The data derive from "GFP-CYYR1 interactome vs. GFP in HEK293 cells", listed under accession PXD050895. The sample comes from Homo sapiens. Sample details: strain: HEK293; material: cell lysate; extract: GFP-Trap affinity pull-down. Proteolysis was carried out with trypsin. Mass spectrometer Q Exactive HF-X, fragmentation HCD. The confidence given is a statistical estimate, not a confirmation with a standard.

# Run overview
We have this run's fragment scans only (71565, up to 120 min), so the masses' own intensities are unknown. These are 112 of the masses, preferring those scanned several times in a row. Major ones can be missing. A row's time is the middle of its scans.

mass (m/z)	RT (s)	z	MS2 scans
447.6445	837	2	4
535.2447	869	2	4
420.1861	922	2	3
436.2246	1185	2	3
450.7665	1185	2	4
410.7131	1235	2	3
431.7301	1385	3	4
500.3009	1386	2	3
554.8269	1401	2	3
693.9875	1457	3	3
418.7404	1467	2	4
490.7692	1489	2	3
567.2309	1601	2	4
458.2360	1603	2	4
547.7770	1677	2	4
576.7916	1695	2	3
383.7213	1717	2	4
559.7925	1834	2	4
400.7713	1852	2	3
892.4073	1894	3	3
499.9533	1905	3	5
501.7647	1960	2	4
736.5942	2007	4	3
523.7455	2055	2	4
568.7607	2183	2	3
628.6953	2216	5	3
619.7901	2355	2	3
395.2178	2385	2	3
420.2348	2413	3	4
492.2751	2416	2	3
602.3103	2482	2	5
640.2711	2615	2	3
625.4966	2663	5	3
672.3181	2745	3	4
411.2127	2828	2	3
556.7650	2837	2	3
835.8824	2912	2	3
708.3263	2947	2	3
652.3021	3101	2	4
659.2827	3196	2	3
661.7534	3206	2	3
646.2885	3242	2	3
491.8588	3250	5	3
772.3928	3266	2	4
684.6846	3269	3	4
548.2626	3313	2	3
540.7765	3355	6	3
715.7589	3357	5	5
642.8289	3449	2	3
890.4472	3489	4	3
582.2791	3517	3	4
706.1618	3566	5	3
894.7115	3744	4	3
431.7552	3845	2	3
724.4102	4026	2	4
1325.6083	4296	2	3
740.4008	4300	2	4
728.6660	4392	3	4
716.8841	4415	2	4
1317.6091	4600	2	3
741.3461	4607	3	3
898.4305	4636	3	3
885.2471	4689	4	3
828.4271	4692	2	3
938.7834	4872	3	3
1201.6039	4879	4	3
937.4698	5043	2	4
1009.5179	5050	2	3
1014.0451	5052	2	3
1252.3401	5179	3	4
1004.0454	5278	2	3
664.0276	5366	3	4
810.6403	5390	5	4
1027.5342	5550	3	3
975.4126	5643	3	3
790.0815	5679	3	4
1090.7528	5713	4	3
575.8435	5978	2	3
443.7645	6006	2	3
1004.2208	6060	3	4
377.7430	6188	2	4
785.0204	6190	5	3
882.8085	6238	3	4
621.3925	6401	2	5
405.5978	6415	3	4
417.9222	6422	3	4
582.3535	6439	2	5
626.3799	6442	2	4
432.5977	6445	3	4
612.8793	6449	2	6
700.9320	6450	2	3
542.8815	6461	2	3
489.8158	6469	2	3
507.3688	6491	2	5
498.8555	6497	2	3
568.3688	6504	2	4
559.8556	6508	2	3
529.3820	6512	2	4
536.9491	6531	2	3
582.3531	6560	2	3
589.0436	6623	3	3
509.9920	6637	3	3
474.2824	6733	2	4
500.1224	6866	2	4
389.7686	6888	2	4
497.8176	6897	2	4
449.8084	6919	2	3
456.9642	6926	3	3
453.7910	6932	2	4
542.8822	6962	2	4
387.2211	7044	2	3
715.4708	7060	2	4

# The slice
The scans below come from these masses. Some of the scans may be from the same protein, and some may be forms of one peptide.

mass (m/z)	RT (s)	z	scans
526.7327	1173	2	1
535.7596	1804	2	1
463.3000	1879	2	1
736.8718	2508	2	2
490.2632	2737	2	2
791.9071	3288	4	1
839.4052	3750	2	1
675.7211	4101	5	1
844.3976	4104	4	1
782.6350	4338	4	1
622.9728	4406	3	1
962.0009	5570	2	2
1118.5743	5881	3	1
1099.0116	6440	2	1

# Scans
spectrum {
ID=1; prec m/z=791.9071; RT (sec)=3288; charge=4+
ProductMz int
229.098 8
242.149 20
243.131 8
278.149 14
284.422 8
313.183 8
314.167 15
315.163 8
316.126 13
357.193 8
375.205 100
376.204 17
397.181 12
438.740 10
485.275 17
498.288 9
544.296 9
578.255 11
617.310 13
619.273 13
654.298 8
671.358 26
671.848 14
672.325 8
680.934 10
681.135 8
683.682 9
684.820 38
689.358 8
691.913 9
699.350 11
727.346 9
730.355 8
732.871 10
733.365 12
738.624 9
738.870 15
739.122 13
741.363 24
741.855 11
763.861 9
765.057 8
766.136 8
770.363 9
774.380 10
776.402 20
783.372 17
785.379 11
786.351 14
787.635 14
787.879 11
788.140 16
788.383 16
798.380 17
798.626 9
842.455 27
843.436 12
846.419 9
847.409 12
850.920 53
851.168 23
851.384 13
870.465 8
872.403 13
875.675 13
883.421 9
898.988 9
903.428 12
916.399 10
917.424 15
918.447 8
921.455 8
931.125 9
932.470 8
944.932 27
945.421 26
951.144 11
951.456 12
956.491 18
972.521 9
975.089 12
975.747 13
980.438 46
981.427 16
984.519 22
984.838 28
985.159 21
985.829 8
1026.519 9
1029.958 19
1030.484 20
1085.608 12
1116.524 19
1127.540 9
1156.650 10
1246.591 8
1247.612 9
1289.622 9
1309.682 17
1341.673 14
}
Candidate sequences:
1) NVTGHYISPFHDIPLKVNSKEENGIPMK (confidence 0.90)
Source protein: Inorganic pyrophosphatase 2, mitochondrial (PPA2, Q9H2U2)
Fragment annotation: 278.15 (y_2), 315.16 (b_3), 357.19 (y_3-H2O), 375.21 (y_3), 654.30 (b_6-H2O), 683.68 (y_18+++), 684.82 (b_12++), 738.62 (y_26++++), 738.87 (y_26++++ M+1), 739.12 (y_26++++ M+2), 741.36 (b_13++), 765.06 (y_20+++), 770.36 (y_7-H2O), 785.38 (b_7), 787.64 (parent-NH3++++), 788.38 (y_7), 842.46 (y_15++), 846.42 (b_15++), 872.40 (b_8), 898.99 (y_16++), 917.42 (y_8), 951.46 (b_9-H2O), 956.49 (y_17++), 984.52 (y_26+++), 1116.52 (b_10), 1246.59 (y_11)

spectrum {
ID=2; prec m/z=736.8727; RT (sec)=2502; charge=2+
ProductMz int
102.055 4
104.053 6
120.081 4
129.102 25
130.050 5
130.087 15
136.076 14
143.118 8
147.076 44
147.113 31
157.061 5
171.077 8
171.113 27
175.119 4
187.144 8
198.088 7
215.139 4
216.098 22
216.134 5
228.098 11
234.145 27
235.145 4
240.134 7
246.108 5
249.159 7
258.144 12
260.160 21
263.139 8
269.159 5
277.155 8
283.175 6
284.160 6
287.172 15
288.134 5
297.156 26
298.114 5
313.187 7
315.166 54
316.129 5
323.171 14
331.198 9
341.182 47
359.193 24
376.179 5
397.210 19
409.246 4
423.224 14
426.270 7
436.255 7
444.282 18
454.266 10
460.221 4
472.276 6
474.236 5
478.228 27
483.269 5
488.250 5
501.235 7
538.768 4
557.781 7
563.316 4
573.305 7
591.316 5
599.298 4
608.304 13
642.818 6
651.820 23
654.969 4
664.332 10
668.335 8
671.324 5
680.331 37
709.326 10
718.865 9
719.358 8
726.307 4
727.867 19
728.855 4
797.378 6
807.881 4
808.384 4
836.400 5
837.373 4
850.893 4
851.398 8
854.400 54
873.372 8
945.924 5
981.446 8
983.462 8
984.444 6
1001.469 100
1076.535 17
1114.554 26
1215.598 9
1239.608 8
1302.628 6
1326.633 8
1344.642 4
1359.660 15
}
Candidate sequences:
1) IGSTIFGERDYSK (confidence 0.99)
Source protein: Pyridoxal phosphate homeostasis protein (PLPBP, O94903)
Fragment annotation: 102.06 (immonium E), 120.08 (immonium F), 129.10 (y_1-H2O), 130.09 (y_1-NH3), 136.08 (immonium Y), 143.12 (a_2), 147.11 (y_1), 171.11 (b_2), 187.14 (internal-TI-CO), 215.14 (internal-TI), 216.13 (y_2-H2O), 228.10 (internal-GST-H2O), 234.15 (y_2), 240.13 (b_3-H2O), 246.11 (internal-GST), 258.14 (b_3), 331.20 (a_4), 341.18 (b_4-H2O), 359.19 (b_4), 397.21 (y_3), 444.28 (a_5), 454.27 (b_5-H2O), 472.28 (b_5), 501.24 (y_8++), 538.77 (b_10++), 557.78 (y_9++), 599.30 (y_10-H2O++), 608.30 (y_10++), 642.82 (y_11-H2O++), 651.82 (y_11++), 668.34 (y_5), 671.32 (y_12-H2O++), 680.33 (y_12++), 727.87 (parent-H2O++), 797.38 (y_6), 837.37 (y_7-NH3), 854.40 (y_7), 983.46 (y_8-H2O), 984.44 (y_8-NH3), 1001.47 (y_8), 1076.54 (b_10), 1114.55 (y_9), 1215.60 (y_10), 1239.61 (b_11), 1302.63 (y_11), 1326.63 (b_12), 1359.66 (y_12)

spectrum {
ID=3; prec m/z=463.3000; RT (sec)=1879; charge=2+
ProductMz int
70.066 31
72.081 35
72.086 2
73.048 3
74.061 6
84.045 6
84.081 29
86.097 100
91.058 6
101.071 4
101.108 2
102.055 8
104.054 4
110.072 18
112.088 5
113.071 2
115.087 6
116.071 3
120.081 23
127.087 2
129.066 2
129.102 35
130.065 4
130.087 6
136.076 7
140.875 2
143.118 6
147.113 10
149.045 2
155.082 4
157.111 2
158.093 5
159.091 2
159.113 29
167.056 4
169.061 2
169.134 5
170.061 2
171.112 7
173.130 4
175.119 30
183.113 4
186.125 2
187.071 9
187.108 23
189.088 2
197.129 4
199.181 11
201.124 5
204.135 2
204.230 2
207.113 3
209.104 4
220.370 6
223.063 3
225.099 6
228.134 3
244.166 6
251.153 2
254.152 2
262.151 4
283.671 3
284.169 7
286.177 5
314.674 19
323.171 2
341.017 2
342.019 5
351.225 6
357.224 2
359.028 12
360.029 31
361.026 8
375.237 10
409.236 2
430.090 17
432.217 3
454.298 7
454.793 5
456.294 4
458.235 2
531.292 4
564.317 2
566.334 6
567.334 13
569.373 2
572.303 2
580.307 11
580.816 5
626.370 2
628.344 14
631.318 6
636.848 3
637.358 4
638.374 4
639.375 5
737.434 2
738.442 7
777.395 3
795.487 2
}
Candidate sequences:
1) LSRLPLAR (confidence 0.95)
Source protein: DNA polymerase epsilon subunit 4 (POLE4, Q9NR33)
Fragment annotation: 70.07 (immonium P), 86.10 (immonium L/I), 112.09 (immonium R-NH3), 158.09 (y_1-NH3), 173.13 (a_2), 175.12 (y_1), 183.11 (b_2-H2O), 201.12 (b_2), 357.22 (b_3), 454.30 (parent-H2O++), 454.79 (parent-NH3++), 456.29 (y_4), 569.37 (y_5), 795.49 (y_7-NH3)

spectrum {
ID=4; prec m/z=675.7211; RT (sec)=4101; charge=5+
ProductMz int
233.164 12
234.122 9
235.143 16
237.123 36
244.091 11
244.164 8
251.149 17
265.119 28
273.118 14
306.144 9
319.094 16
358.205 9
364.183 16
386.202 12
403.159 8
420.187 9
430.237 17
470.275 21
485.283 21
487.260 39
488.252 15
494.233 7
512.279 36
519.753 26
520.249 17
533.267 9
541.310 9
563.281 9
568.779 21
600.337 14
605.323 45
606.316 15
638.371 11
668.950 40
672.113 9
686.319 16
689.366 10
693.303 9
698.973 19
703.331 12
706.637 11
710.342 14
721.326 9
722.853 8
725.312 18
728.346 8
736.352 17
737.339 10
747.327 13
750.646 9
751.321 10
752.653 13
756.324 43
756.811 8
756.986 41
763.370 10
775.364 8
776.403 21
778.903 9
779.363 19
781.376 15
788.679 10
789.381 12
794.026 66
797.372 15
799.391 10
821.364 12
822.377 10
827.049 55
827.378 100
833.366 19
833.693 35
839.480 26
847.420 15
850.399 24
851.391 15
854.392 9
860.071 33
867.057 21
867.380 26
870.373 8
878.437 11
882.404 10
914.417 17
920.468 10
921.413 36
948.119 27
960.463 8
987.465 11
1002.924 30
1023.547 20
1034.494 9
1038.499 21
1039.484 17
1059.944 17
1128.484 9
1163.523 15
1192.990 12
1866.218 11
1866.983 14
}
Candidate sequences:
1) FGTNITYVVIGDGRDEEHAANQHNMPFWR (confidence 0.99)
Source protein: a variant or close relative of Protein phosphatase EYA4 (EYA4, O95677)
Fragment annotation: 273.12 (internal-GTN), 306.14 (b_3), 364.18 (internal-TYV), 386.20 (internal-GTNI), 403.16 (b_4-NH3), 420.19 (b_4), 494.23 (y_7++), 533.27 (b_5), 605.32 (y_4), 672.11 (parent-H2O^5), 686.32 (y_11++), 698.97 (y_17+++), 736.35 (y_5), 756.32 (y_19+++), 779.36 (b_7-H2O), 794.03 (y_20+++), 797.37 (b_7), 827.05 (y_21+++), 827.38 (y_21+++ M+1), 833.37 (y_6-NH3), 850.40 (y_6), 860.07 (y_22+++), 878.44 (b_8-H2O), 914.42 (y_23+++), 948.12 (y_24+++), 987.47 (y_7)

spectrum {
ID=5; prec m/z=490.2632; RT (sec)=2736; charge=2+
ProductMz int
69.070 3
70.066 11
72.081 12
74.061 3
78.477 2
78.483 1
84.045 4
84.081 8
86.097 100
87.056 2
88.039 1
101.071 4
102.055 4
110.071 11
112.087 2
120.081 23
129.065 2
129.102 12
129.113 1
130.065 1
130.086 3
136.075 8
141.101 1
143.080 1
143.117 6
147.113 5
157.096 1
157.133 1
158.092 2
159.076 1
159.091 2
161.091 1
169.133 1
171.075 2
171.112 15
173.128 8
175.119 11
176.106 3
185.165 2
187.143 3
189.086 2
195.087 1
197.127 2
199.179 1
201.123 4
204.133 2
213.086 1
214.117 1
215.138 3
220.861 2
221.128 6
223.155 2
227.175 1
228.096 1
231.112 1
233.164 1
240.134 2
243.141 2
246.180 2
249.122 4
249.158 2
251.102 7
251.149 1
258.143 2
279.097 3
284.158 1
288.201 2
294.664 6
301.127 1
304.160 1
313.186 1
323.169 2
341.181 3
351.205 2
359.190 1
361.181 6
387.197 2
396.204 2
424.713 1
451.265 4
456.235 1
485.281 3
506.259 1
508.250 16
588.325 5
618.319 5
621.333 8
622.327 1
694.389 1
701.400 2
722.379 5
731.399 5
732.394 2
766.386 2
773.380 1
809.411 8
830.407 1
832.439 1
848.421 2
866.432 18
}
Compared with scan 2, this peptide measures about 493.22 Da lighter. The peaks in common include scan 2's b_2, b_3 and b_4. Moved by the same mass: scan 2's y_5 to 175.12 (y_1 here), y_6 to 304.16 (y_2 here), y_7 to 361.18 (y_3 here), y_8 to 508.25 (y_4 here), y_9 to 621.33 (y_5 here).
Candidate sequences:
1) IGSTIFGER (confidence 0.99)
Source protein: Pyridoxal phosphate homeostasis protein (PLPBP, O94903)
Fragment annotation: 74.06 (immonium T), 84.05 (immonium E-H2O), 86.10 (immonium L/I), 102.06 (immonium E), 112.09 (immonium R-NH3), 120.08 (immonium F), 129.11 (immonium R), 143.12 (a_2), 158.09 (y_1-NH3), 161.09 (internal-ST-CO), 171.08 (internal-ST-H2O), 171.11 (b_2), 175.12 (y_1), 187.14 (internal-TI-CO), 189.09 (internal-ST), 197.13 (internal-TI-H2O), 215.14 (internal-TI), 240.13 (b_3-H2O), 258.14 (b_3), 304.16 (y_2), 341.18 (b_4-H2O), 359.19 (b_4), 361.18 (y_3), 396.20 (y_7-H2O++), 424.71 (y_8-H2O++), 508.25 (y_4), 621.33 (y_5), 722.38 (y_6), 809.41 (y_7), 848.42 (y_8-H2O), 866.43 (y_8)

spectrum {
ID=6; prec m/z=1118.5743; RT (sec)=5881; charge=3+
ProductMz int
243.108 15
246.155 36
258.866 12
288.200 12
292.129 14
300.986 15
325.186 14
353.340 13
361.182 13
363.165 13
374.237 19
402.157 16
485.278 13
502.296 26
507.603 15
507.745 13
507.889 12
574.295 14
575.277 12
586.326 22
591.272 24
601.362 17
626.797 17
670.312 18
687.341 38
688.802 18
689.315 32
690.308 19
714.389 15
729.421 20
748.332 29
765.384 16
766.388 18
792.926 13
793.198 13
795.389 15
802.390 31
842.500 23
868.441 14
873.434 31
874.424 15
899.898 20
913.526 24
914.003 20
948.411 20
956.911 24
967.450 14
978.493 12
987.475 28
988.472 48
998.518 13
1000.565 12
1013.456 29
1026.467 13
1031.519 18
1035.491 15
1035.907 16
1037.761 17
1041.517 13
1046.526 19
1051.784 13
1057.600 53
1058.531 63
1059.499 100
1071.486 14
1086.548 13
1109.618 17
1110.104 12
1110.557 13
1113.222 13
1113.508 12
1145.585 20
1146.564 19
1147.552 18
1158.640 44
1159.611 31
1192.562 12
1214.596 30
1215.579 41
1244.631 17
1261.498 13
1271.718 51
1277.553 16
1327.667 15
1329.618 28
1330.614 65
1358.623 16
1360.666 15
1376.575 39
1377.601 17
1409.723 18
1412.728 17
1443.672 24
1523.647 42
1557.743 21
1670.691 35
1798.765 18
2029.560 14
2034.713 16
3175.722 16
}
Candidate sequences:
1) FSGAPNLPVYVVDCSSSGTSILTGSAIQVQNIK with an M+1 precursor (confidence 0.90)
Source protein: Structural maintenance of chromosomes flexible hinge domain-containing protein 1 (SMCHD1, A6NHR9)
Fragment annotation: 292.13 (b_3), 363.17 (b_4), 374.24 (y_3), 502.30 (y_4), 601.36 (y_5), 670.31 (b_7-NH3), 687.34 (b_7), 729.42 (y_6), 766.39 (b_8-H2O), 842.50 (y_7), 1000.57 (y_9), 1046.53 (b_10), 1057.60 (y_10), 1145.59 (b_11), 1158.64 (y_11), 1271.72 (y_12)

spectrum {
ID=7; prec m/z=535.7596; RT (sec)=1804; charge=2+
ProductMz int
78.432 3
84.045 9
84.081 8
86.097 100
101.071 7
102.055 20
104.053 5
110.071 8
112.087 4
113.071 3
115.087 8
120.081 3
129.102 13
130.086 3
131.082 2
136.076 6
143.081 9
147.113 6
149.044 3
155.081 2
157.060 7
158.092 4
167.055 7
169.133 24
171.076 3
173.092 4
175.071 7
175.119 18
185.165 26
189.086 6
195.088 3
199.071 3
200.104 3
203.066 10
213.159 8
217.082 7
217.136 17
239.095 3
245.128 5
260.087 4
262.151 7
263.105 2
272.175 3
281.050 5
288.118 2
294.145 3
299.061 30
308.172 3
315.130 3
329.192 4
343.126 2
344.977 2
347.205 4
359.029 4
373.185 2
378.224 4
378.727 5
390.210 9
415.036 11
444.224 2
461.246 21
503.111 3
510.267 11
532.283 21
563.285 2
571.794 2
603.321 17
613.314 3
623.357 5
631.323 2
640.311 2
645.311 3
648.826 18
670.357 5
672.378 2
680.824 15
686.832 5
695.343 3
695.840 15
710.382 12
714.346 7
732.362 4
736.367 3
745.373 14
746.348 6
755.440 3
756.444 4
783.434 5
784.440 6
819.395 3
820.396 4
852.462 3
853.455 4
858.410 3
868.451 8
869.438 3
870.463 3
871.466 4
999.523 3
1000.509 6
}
Candidate sequences:
1) SDGTSLYATR (confidence 0.99)
Source protein: Probable arginine--tRNA ligase, mitochondrial (RARS2, Q5T160)
Fragment annotation: 86.10 (immonium L/I), 112.09 (immonium R-NH3), 136.08 (immonium Y), 158.09 (y_1-NH3), 175.07 (a_2), 175.12 (y_1), 203.07 (b_2), 260.09 (b_3), 329.19 (y_3-H2O), 343.13 (b_4-H2O), 347.21 (y_3), 510.27 (y_4), 710.38 (y_6), 868.45 (y_8)
Likely interfering peptide: IVERDGLSEAAAQSR (3+, m/z 534.61): 213.16 (b_2), 262.15 (y_2), 390.21 (y_3), 461.25 (y_4), 532.28 (y_5), 603.32 (y_6), 732.36 (y_7), 783.43 (b_7), 819.40 (y_8), 870.46 (b_8)

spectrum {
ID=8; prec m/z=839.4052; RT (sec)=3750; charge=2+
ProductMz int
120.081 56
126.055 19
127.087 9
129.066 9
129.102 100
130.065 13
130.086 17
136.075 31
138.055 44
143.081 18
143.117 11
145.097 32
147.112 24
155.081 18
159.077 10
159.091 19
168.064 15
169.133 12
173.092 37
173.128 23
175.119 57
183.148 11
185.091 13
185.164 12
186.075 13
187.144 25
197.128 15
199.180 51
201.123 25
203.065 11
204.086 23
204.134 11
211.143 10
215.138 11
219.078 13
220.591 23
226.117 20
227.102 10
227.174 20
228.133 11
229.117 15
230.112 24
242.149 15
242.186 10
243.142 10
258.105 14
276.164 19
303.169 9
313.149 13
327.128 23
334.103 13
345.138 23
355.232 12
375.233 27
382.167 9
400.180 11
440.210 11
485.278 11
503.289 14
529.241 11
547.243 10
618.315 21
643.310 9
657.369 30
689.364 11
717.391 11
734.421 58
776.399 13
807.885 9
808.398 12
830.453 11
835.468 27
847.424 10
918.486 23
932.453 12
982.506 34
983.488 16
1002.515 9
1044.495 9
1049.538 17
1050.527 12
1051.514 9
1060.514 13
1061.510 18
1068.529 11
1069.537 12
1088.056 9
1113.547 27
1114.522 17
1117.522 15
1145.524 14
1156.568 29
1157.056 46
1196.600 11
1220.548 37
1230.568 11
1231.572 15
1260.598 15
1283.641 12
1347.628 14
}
Candidate sequences:
1) TAGTSFMM(+15.99)TPYVVTR (confidence 0.95)
Source protein: Mitogen-activated protein kinase 8 (MAPK8, P45983) (or a close relative)
Fragment annotation: 120.08 (immonium F), 136.08 (immonium Y), 145.10 (a_2), 155.08 (b_2-H2O), 173.09 (b_2), 175.12 (y_1), 230.11 (b_3), 276.16 (y_2), 313.15 (b_4-H2O), 375.23 (y_3), 400.18 (b_5-H2O), 547.24 (b_6-H2O), 717.39 (y_6-NH3), 734.42 (y_6), 835.47 (y_7), 982.51 (y_8), 1049.54 (y_9-CH4SO), 1113.55 (y_9), 1260.60 (y_10), 1283.64 (y_11-CH4SO), 1347.63 (y_11)

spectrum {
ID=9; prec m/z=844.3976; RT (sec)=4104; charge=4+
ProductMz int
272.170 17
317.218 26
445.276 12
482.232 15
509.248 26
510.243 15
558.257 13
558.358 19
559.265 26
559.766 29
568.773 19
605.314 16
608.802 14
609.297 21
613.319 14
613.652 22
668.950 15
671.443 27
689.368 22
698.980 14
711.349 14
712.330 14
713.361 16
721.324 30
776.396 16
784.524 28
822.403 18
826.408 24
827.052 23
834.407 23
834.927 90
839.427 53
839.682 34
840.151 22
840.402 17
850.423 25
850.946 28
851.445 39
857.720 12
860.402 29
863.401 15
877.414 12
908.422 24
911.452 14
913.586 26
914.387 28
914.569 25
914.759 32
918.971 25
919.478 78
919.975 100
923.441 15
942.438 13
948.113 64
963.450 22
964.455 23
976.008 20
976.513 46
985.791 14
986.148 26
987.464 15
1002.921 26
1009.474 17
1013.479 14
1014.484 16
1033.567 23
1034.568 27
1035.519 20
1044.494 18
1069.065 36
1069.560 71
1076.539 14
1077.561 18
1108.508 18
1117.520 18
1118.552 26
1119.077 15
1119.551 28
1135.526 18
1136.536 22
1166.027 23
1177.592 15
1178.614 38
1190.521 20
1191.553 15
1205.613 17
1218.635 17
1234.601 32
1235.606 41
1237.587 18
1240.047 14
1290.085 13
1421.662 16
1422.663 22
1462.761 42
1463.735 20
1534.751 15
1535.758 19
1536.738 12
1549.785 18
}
Same neutral mass as scan 4, at another charge and at about the same time. Shared peaks include that scan's y_4, y_7, y_17+++, y_21+++ and y_24+++.
Candidate sequences:
1) FGTNITYVVIGDGRDEEHAANQHNMPFWR (confidence 0.90)
Source protein: a variant or close relative of Protein phosphatase EYA4 (EYA4, O95677)
Fragment annotation: 558.26 (y_8++), 605.31 (y_4), 698.98 (y_17+++), 827.05 (y_21+++), 840.15 (parent-NH3++++), 840.40 (parent-NH3++++ M+1), 860.40 (b_16-H2O++), 948.11 (y_24+++), 985.79 (y_25+++), 987.46 (y_7), 1190.52 (y_20++), 1240.05 (y_21++), 1421.66 (y_24++)

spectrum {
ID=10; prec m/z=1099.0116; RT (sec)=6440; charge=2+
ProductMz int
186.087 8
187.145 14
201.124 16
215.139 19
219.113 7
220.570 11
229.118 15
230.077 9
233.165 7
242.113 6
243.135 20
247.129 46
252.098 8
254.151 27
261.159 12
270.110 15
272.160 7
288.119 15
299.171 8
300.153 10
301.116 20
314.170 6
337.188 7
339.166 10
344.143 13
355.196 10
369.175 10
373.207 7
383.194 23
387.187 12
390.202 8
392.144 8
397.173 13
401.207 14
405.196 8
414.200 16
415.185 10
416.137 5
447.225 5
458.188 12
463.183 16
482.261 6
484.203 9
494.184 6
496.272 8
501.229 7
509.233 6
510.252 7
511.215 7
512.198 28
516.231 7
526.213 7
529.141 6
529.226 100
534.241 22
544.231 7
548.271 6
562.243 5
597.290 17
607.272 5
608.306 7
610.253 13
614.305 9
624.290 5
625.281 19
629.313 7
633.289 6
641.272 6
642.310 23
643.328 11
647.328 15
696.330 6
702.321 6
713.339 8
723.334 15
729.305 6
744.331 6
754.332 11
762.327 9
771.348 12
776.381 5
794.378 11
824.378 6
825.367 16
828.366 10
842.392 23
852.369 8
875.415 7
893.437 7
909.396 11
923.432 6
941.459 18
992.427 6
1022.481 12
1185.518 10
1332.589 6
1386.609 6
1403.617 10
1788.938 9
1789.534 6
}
Candidate sequences:
1) DLDNAIEAVDEFAFLEGTLD (confidence 0.99)
Source protein: DNA polymerase epsilon subunit 4 (POLE4, Q9NR33)
Fragment annotation: 186.09 (internal-NA), 187.15 (internal-TL-CO), 201.12 (a_2), 215.14 (internal-TL), 219.11 (internal-FA), 229.12 (b_2), 230.08 (internal-DN), 233.17 (internal-FL-CO), 243.14 (internal-IE), 247.13 (y_2), 254.15 (internal-GTL-H2O), 261.16 (internal-FL), 270.11 (internal-EGT-H2O), 272.16 (internal-GTL), 288.12 (internal-EGT), 299.17 (internal-NAI), 300.15 (internal-EAV), 301.12 (internal-DNA), 314.17 (internal-AIE), 344.14 (b_3), 387.19 (y_4-H2O), 390.20 (internal-FLE), 392.14 (internal-DEF), 405.20 (y_4), 414.20 (internal-LDNA), 415.19 (internal-EAVD), 447.23 (internal-FLEG), 458.19 (b_4), 463.18 (internal-DEFA), 501.23 (a_5), 511.22 (b_5-H2O), 512.20 (b_5-NH3), 516.23 (y_5-H2O), 529.23 (b_5), 534.24 (y_5), 624.29 (b_6-H2O), 625.28 (b_6-NH3), 629.31 (y_6-H2O), 642.31 (b_6), 647.33 (y_6), 754.33 (b_7-NH3), 771.35 (b_7), 776.38 (y_7-H2O), 794.38 (y_7), 824.38 (b_8-H2O), 825.37 (b_8-NH3), 842.39 (b_8), 923.43 (b_9-H2O), 941.46 (b_9), 1185.52 (b_11), 1332.59 (b_12), 1386.61 (b_13-NH3), 1403.62 (b_13)

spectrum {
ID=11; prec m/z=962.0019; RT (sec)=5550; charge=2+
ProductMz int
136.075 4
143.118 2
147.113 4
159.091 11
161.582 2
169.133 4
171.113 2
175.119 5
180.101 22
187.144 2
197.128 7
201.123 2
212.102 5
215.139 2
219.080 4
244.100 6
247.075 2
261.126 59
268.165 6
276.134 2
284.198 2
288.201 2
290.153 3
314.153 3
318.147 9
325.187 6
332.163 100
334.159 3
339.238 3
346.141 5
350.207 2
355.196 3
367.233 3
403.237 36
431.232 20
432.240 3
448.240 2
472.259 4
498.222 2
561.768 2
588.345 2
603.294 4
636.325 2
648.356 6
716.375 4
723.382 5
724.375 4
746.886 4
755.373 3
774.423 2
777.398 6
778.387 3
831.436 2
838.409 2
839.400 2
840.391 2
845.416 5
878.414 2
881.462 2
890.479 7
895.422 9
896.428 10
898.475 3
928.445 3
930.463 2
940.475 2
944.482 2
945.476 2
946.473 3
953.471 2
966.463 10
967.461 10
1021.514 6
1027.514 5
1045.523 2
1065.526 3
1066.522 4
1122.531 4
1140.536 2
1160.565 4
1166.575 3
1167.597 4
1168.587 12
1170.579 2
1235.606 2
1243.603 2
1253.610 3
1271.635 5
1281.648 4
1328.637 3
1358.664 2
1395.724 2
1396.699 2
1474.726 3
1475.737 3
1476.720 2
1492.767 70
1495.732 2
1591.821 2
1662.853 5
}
Candidate sequences:
1) LM(+15.99)AVPNLFMLETVDSVK (confidence 0.99)
Source protein: Pyridoxal phosphate homeostasis protein (PLPBP, O94903)
Fragment annotation: 143.12 (internal-AV-CO), 147.11 (y_1), 171.11 (internal-AV), 197.13 (b_2-CH4SO), 201.12 (internal-TV), 212.10 (internal-PN), 219.08 (internal-M(+15.99)A), 261.13 (b_2), 268.17 (b_3-CH4SO), 314.15 (b_3-H2O), 318.15 (internal-M(+15.99)AV), 325.19 (internal-PNL), 332.16 (b_3), 367.23 (b_4-CH4SO), 403.24 (a_4), 431.23 (b_4), 448.24 (y_4), 603.29 (internal-PNLFM), 648.36 (y_6), 716.38 (internal-PNLFML), 746.89 (y_13++), 777.40 (y_7), 890.48 (y_8), 1021.51 (y_9), 1168.59 (y_10), 1358.66 (b_12-H2O), 1395.72 (y_12), 1492.77 (y_13), 1591.82 (y_14), 1662.85 (y_15)

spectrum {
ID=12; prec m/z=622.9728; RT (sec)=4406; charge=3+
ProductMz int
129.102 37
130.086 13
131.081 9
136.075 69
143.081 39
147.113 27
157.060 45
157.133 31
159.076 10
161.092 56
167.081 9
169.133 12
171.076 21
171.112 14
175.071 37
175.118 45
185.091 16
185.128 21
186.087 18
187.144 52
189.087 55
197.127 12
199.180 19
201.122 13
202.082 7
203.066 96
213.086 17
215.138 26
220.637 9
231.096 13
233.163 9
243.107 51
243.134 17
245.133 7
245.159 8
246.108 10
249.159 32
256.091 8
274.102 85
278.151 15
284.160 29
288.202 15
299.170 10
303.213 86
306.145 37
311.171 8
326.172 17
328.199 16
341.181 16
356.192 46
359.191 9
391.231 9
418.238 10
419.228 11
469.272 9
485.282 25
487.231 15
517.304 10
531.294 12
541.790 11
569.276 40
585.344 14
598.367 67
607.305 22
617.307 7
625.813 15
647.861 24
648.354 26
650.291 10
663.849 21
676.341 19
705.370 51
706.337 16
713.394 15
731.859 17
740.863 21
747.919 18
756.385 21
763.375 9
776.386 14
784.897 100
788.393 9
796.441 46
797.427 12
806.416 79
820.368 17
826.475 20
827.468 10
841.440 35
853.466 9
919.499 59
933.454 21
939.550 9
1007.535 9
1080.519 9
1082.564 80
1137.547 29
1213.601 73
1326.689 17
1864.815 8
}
Candidate sequences:
1) SDALETLGFLNHYQMK (confidence 0.99)
Source protein: Heterogeneous nuclear ribonucleoprotein L (HNRNPL, P14866)
Fragment annotation: 129.10 (y_1-H2O), 130.09 (y_1-NH3), 136.08 (immonium Y), 147.11 (y_1), 175.07 (a_2), 203.07 (b_2), 246.11 (a_3), 256.09 (b_3-H2O), 274.10 (b_3), 278.15 (y_2), 419.23 (internal-TLGF), 569.28 (y_4), 617.31 (parent-NH3+++), 625.81 (y_10++), 676.34 (y_11++), 706.34 (y_5), 731.86 (y_12-H2O++), 740.86 (y_12++), 788.39 (y_13-H2O++), 820.37 (y_6), 933.45 (y_7), 1080.52 (y_8), 1137.55 (y_9)

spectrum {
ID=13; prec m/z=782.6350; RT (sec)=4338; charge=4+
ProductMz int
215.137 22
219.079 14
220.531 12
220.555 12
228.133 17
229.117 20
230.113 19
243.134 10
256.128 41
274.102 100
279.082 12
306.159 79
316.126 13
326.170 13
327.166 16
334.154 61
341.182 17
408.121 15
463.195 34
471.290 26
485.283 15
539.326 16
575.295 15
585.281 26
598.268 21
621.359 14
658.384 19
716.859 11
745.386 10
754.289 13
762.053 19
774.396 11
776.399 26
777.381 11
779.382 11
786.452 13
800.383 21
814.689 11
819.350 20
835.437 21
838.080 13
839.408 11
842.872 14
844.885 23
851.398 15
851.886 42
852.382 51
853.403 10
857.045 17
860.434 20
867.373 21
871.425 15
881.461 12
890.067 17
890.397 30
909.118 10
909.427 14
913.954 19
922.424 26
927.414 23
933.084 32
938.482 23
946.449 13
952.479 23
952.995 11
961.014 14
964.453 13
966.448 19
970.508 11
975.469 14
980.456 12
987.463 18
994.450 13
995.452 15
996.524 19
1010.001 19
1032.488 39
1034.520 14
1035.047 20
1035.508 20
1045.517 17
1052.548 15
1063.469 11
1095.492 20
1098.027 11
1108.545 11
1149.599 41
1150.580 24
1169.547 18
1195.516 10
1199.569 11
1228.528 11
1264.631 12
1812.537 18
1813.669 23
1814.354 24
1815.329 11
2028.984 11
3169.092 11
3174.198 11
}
Candidate sequences:
1) SDALETLGFLNHYQM(+15.99)KNPNGPYPYTLK (confidence 0.90)
Source protein: Heterogeneous nuclear ribonucleoprotein L (HNRNPL, P14866)
Fragment annotation: 274.10 (b_3), 575.30 (y_10++), 621.36 (y_5), 871.43 (y_22+++), 881.46 (y_7), 938.48 (y_8), 975.47 (y_16-NH3++), 994.45 (b_26+++), 1032.49 (y_17-NH3++), 1034.52 (y_9-H2O), 1035.51 (y_9-NH3), 1052.55 (y_9), 1095.49 (b_19++), 1149.60 (y_10), 1199.57 (y_20++)

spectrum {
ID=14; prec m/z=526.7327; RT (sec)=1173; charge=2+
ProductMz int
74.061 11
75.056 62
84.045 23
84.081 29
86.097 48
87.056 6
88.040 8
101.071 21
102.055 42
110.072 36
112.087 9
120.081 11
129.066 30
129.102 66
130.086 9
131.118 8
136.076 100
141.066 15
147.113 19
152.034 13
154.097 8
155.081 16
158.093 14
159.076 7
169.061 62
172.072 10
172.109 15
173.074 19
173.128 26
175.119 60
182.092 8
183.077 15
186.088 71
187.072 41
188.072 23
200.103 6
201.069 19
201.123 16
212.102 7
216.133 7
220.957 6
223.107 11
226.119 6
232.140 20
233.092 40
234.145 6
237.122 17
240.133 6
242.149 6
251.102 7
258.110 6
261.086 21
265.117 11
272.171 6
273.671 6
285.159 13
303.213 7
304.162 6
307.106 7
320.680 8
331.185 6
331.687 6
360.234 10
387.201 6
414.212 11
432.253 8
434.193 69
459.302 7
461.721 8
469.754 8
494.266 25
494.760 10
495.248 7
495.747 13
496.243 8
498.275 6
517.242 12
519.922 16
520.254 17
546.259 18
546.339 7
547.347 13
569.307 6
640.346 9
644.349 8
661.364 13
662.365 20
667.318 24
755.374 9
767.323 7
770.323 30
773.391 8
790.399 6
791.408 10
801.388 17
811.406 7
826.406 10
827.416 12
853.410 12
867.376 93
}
Candidate sequences:
1) GQPCSQNYR (confidence 0.98)
Source protein: Inorganic pyrophosphatase 2, mitochondrial (PPA2, Q9H2U2)
Fragment annotation: 84.05 (immonium Q-NH3), 87.06 (immonium N), 101.07 (immonium Q), 112.09 (immonium R-NH3), 136.08 (immonium Y), 158.09 (a_2), 169.06 (b_2-NH3), 175.12 (y_1), 186.09 (b_2), 434.19 (y_7++), 667.32 (y_5), 770.32 (y_6), 867.38 (y_7)

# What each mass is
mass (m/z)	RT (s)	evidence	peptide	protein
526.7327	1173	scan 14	GQPCSQNYR	PPA2
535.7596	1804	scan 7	SDGTSLYATR	RARS2
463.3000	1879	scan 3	LSRLPLAR	POLE4
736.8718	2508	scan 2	IGSTIFGERDYSK	PLPBP
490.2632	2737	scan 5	IGSTIFGER	PLPBP
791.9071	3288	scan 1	NVTGHYISPFHDIPLKVNSKEENGIPMK	PPA2
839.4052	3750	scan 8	TAGTSFMM(+15.99)TPYVVTR	MAPK8 (or a close relative)
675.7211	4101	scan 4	FGTNITYVVIGDGRDEEHAANQHNMPFWR	a variant or close relative of EYA4
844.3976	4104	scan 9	FGTNITYVVIGDGRDEEHAANQHNMPFWR	a variant or close relative of EYA4
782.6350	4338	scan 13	SDALETLGFLNHYQM(+15.99)KNPNGPYPYTLK	HNRNPL
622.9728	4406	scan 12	SDALETLGFLNHYQMK	HNRNPL
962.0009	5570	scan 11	LM(+15.99)AVPNLFMLETVDSVK	PLPBP
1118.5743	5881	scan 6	FSGAPNLPVYVVDCSSSGTSILTGSAIQVQNIK with an M+1 precursor	SMCHD1
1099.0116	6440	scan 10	DLDNAIEAVDEFAFLEGTLD	POLE4

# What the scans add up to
- Scans 1 and 14: 2 peptides of Inorganic pyrophosphatase 2, mitochondrial (PPA2, Q9H2U2). These scans cover residues 41-49 and 54-81 of its 334 residues.
- Scans 2, 5 and 11: 3 peptides of Pyridoxal phosphate homeostasis protein (PLPBP, O94903). These scans cover residues 105-121 and 242-254 of its 275 residues.
- Scans 3 and 10: 2 peptides of DNA polymerase epsilon subunit 4 (POLE4, Q9NR33). These scans cover residues 38-45 and 98-117 of its 117 residues.
- Scans 12 and 13: 2 peptides of Heterogeneous nuclear ribonucleoprotein L (HNRNPL, P14866). These scans cover residues 553-579 of its 589 residues.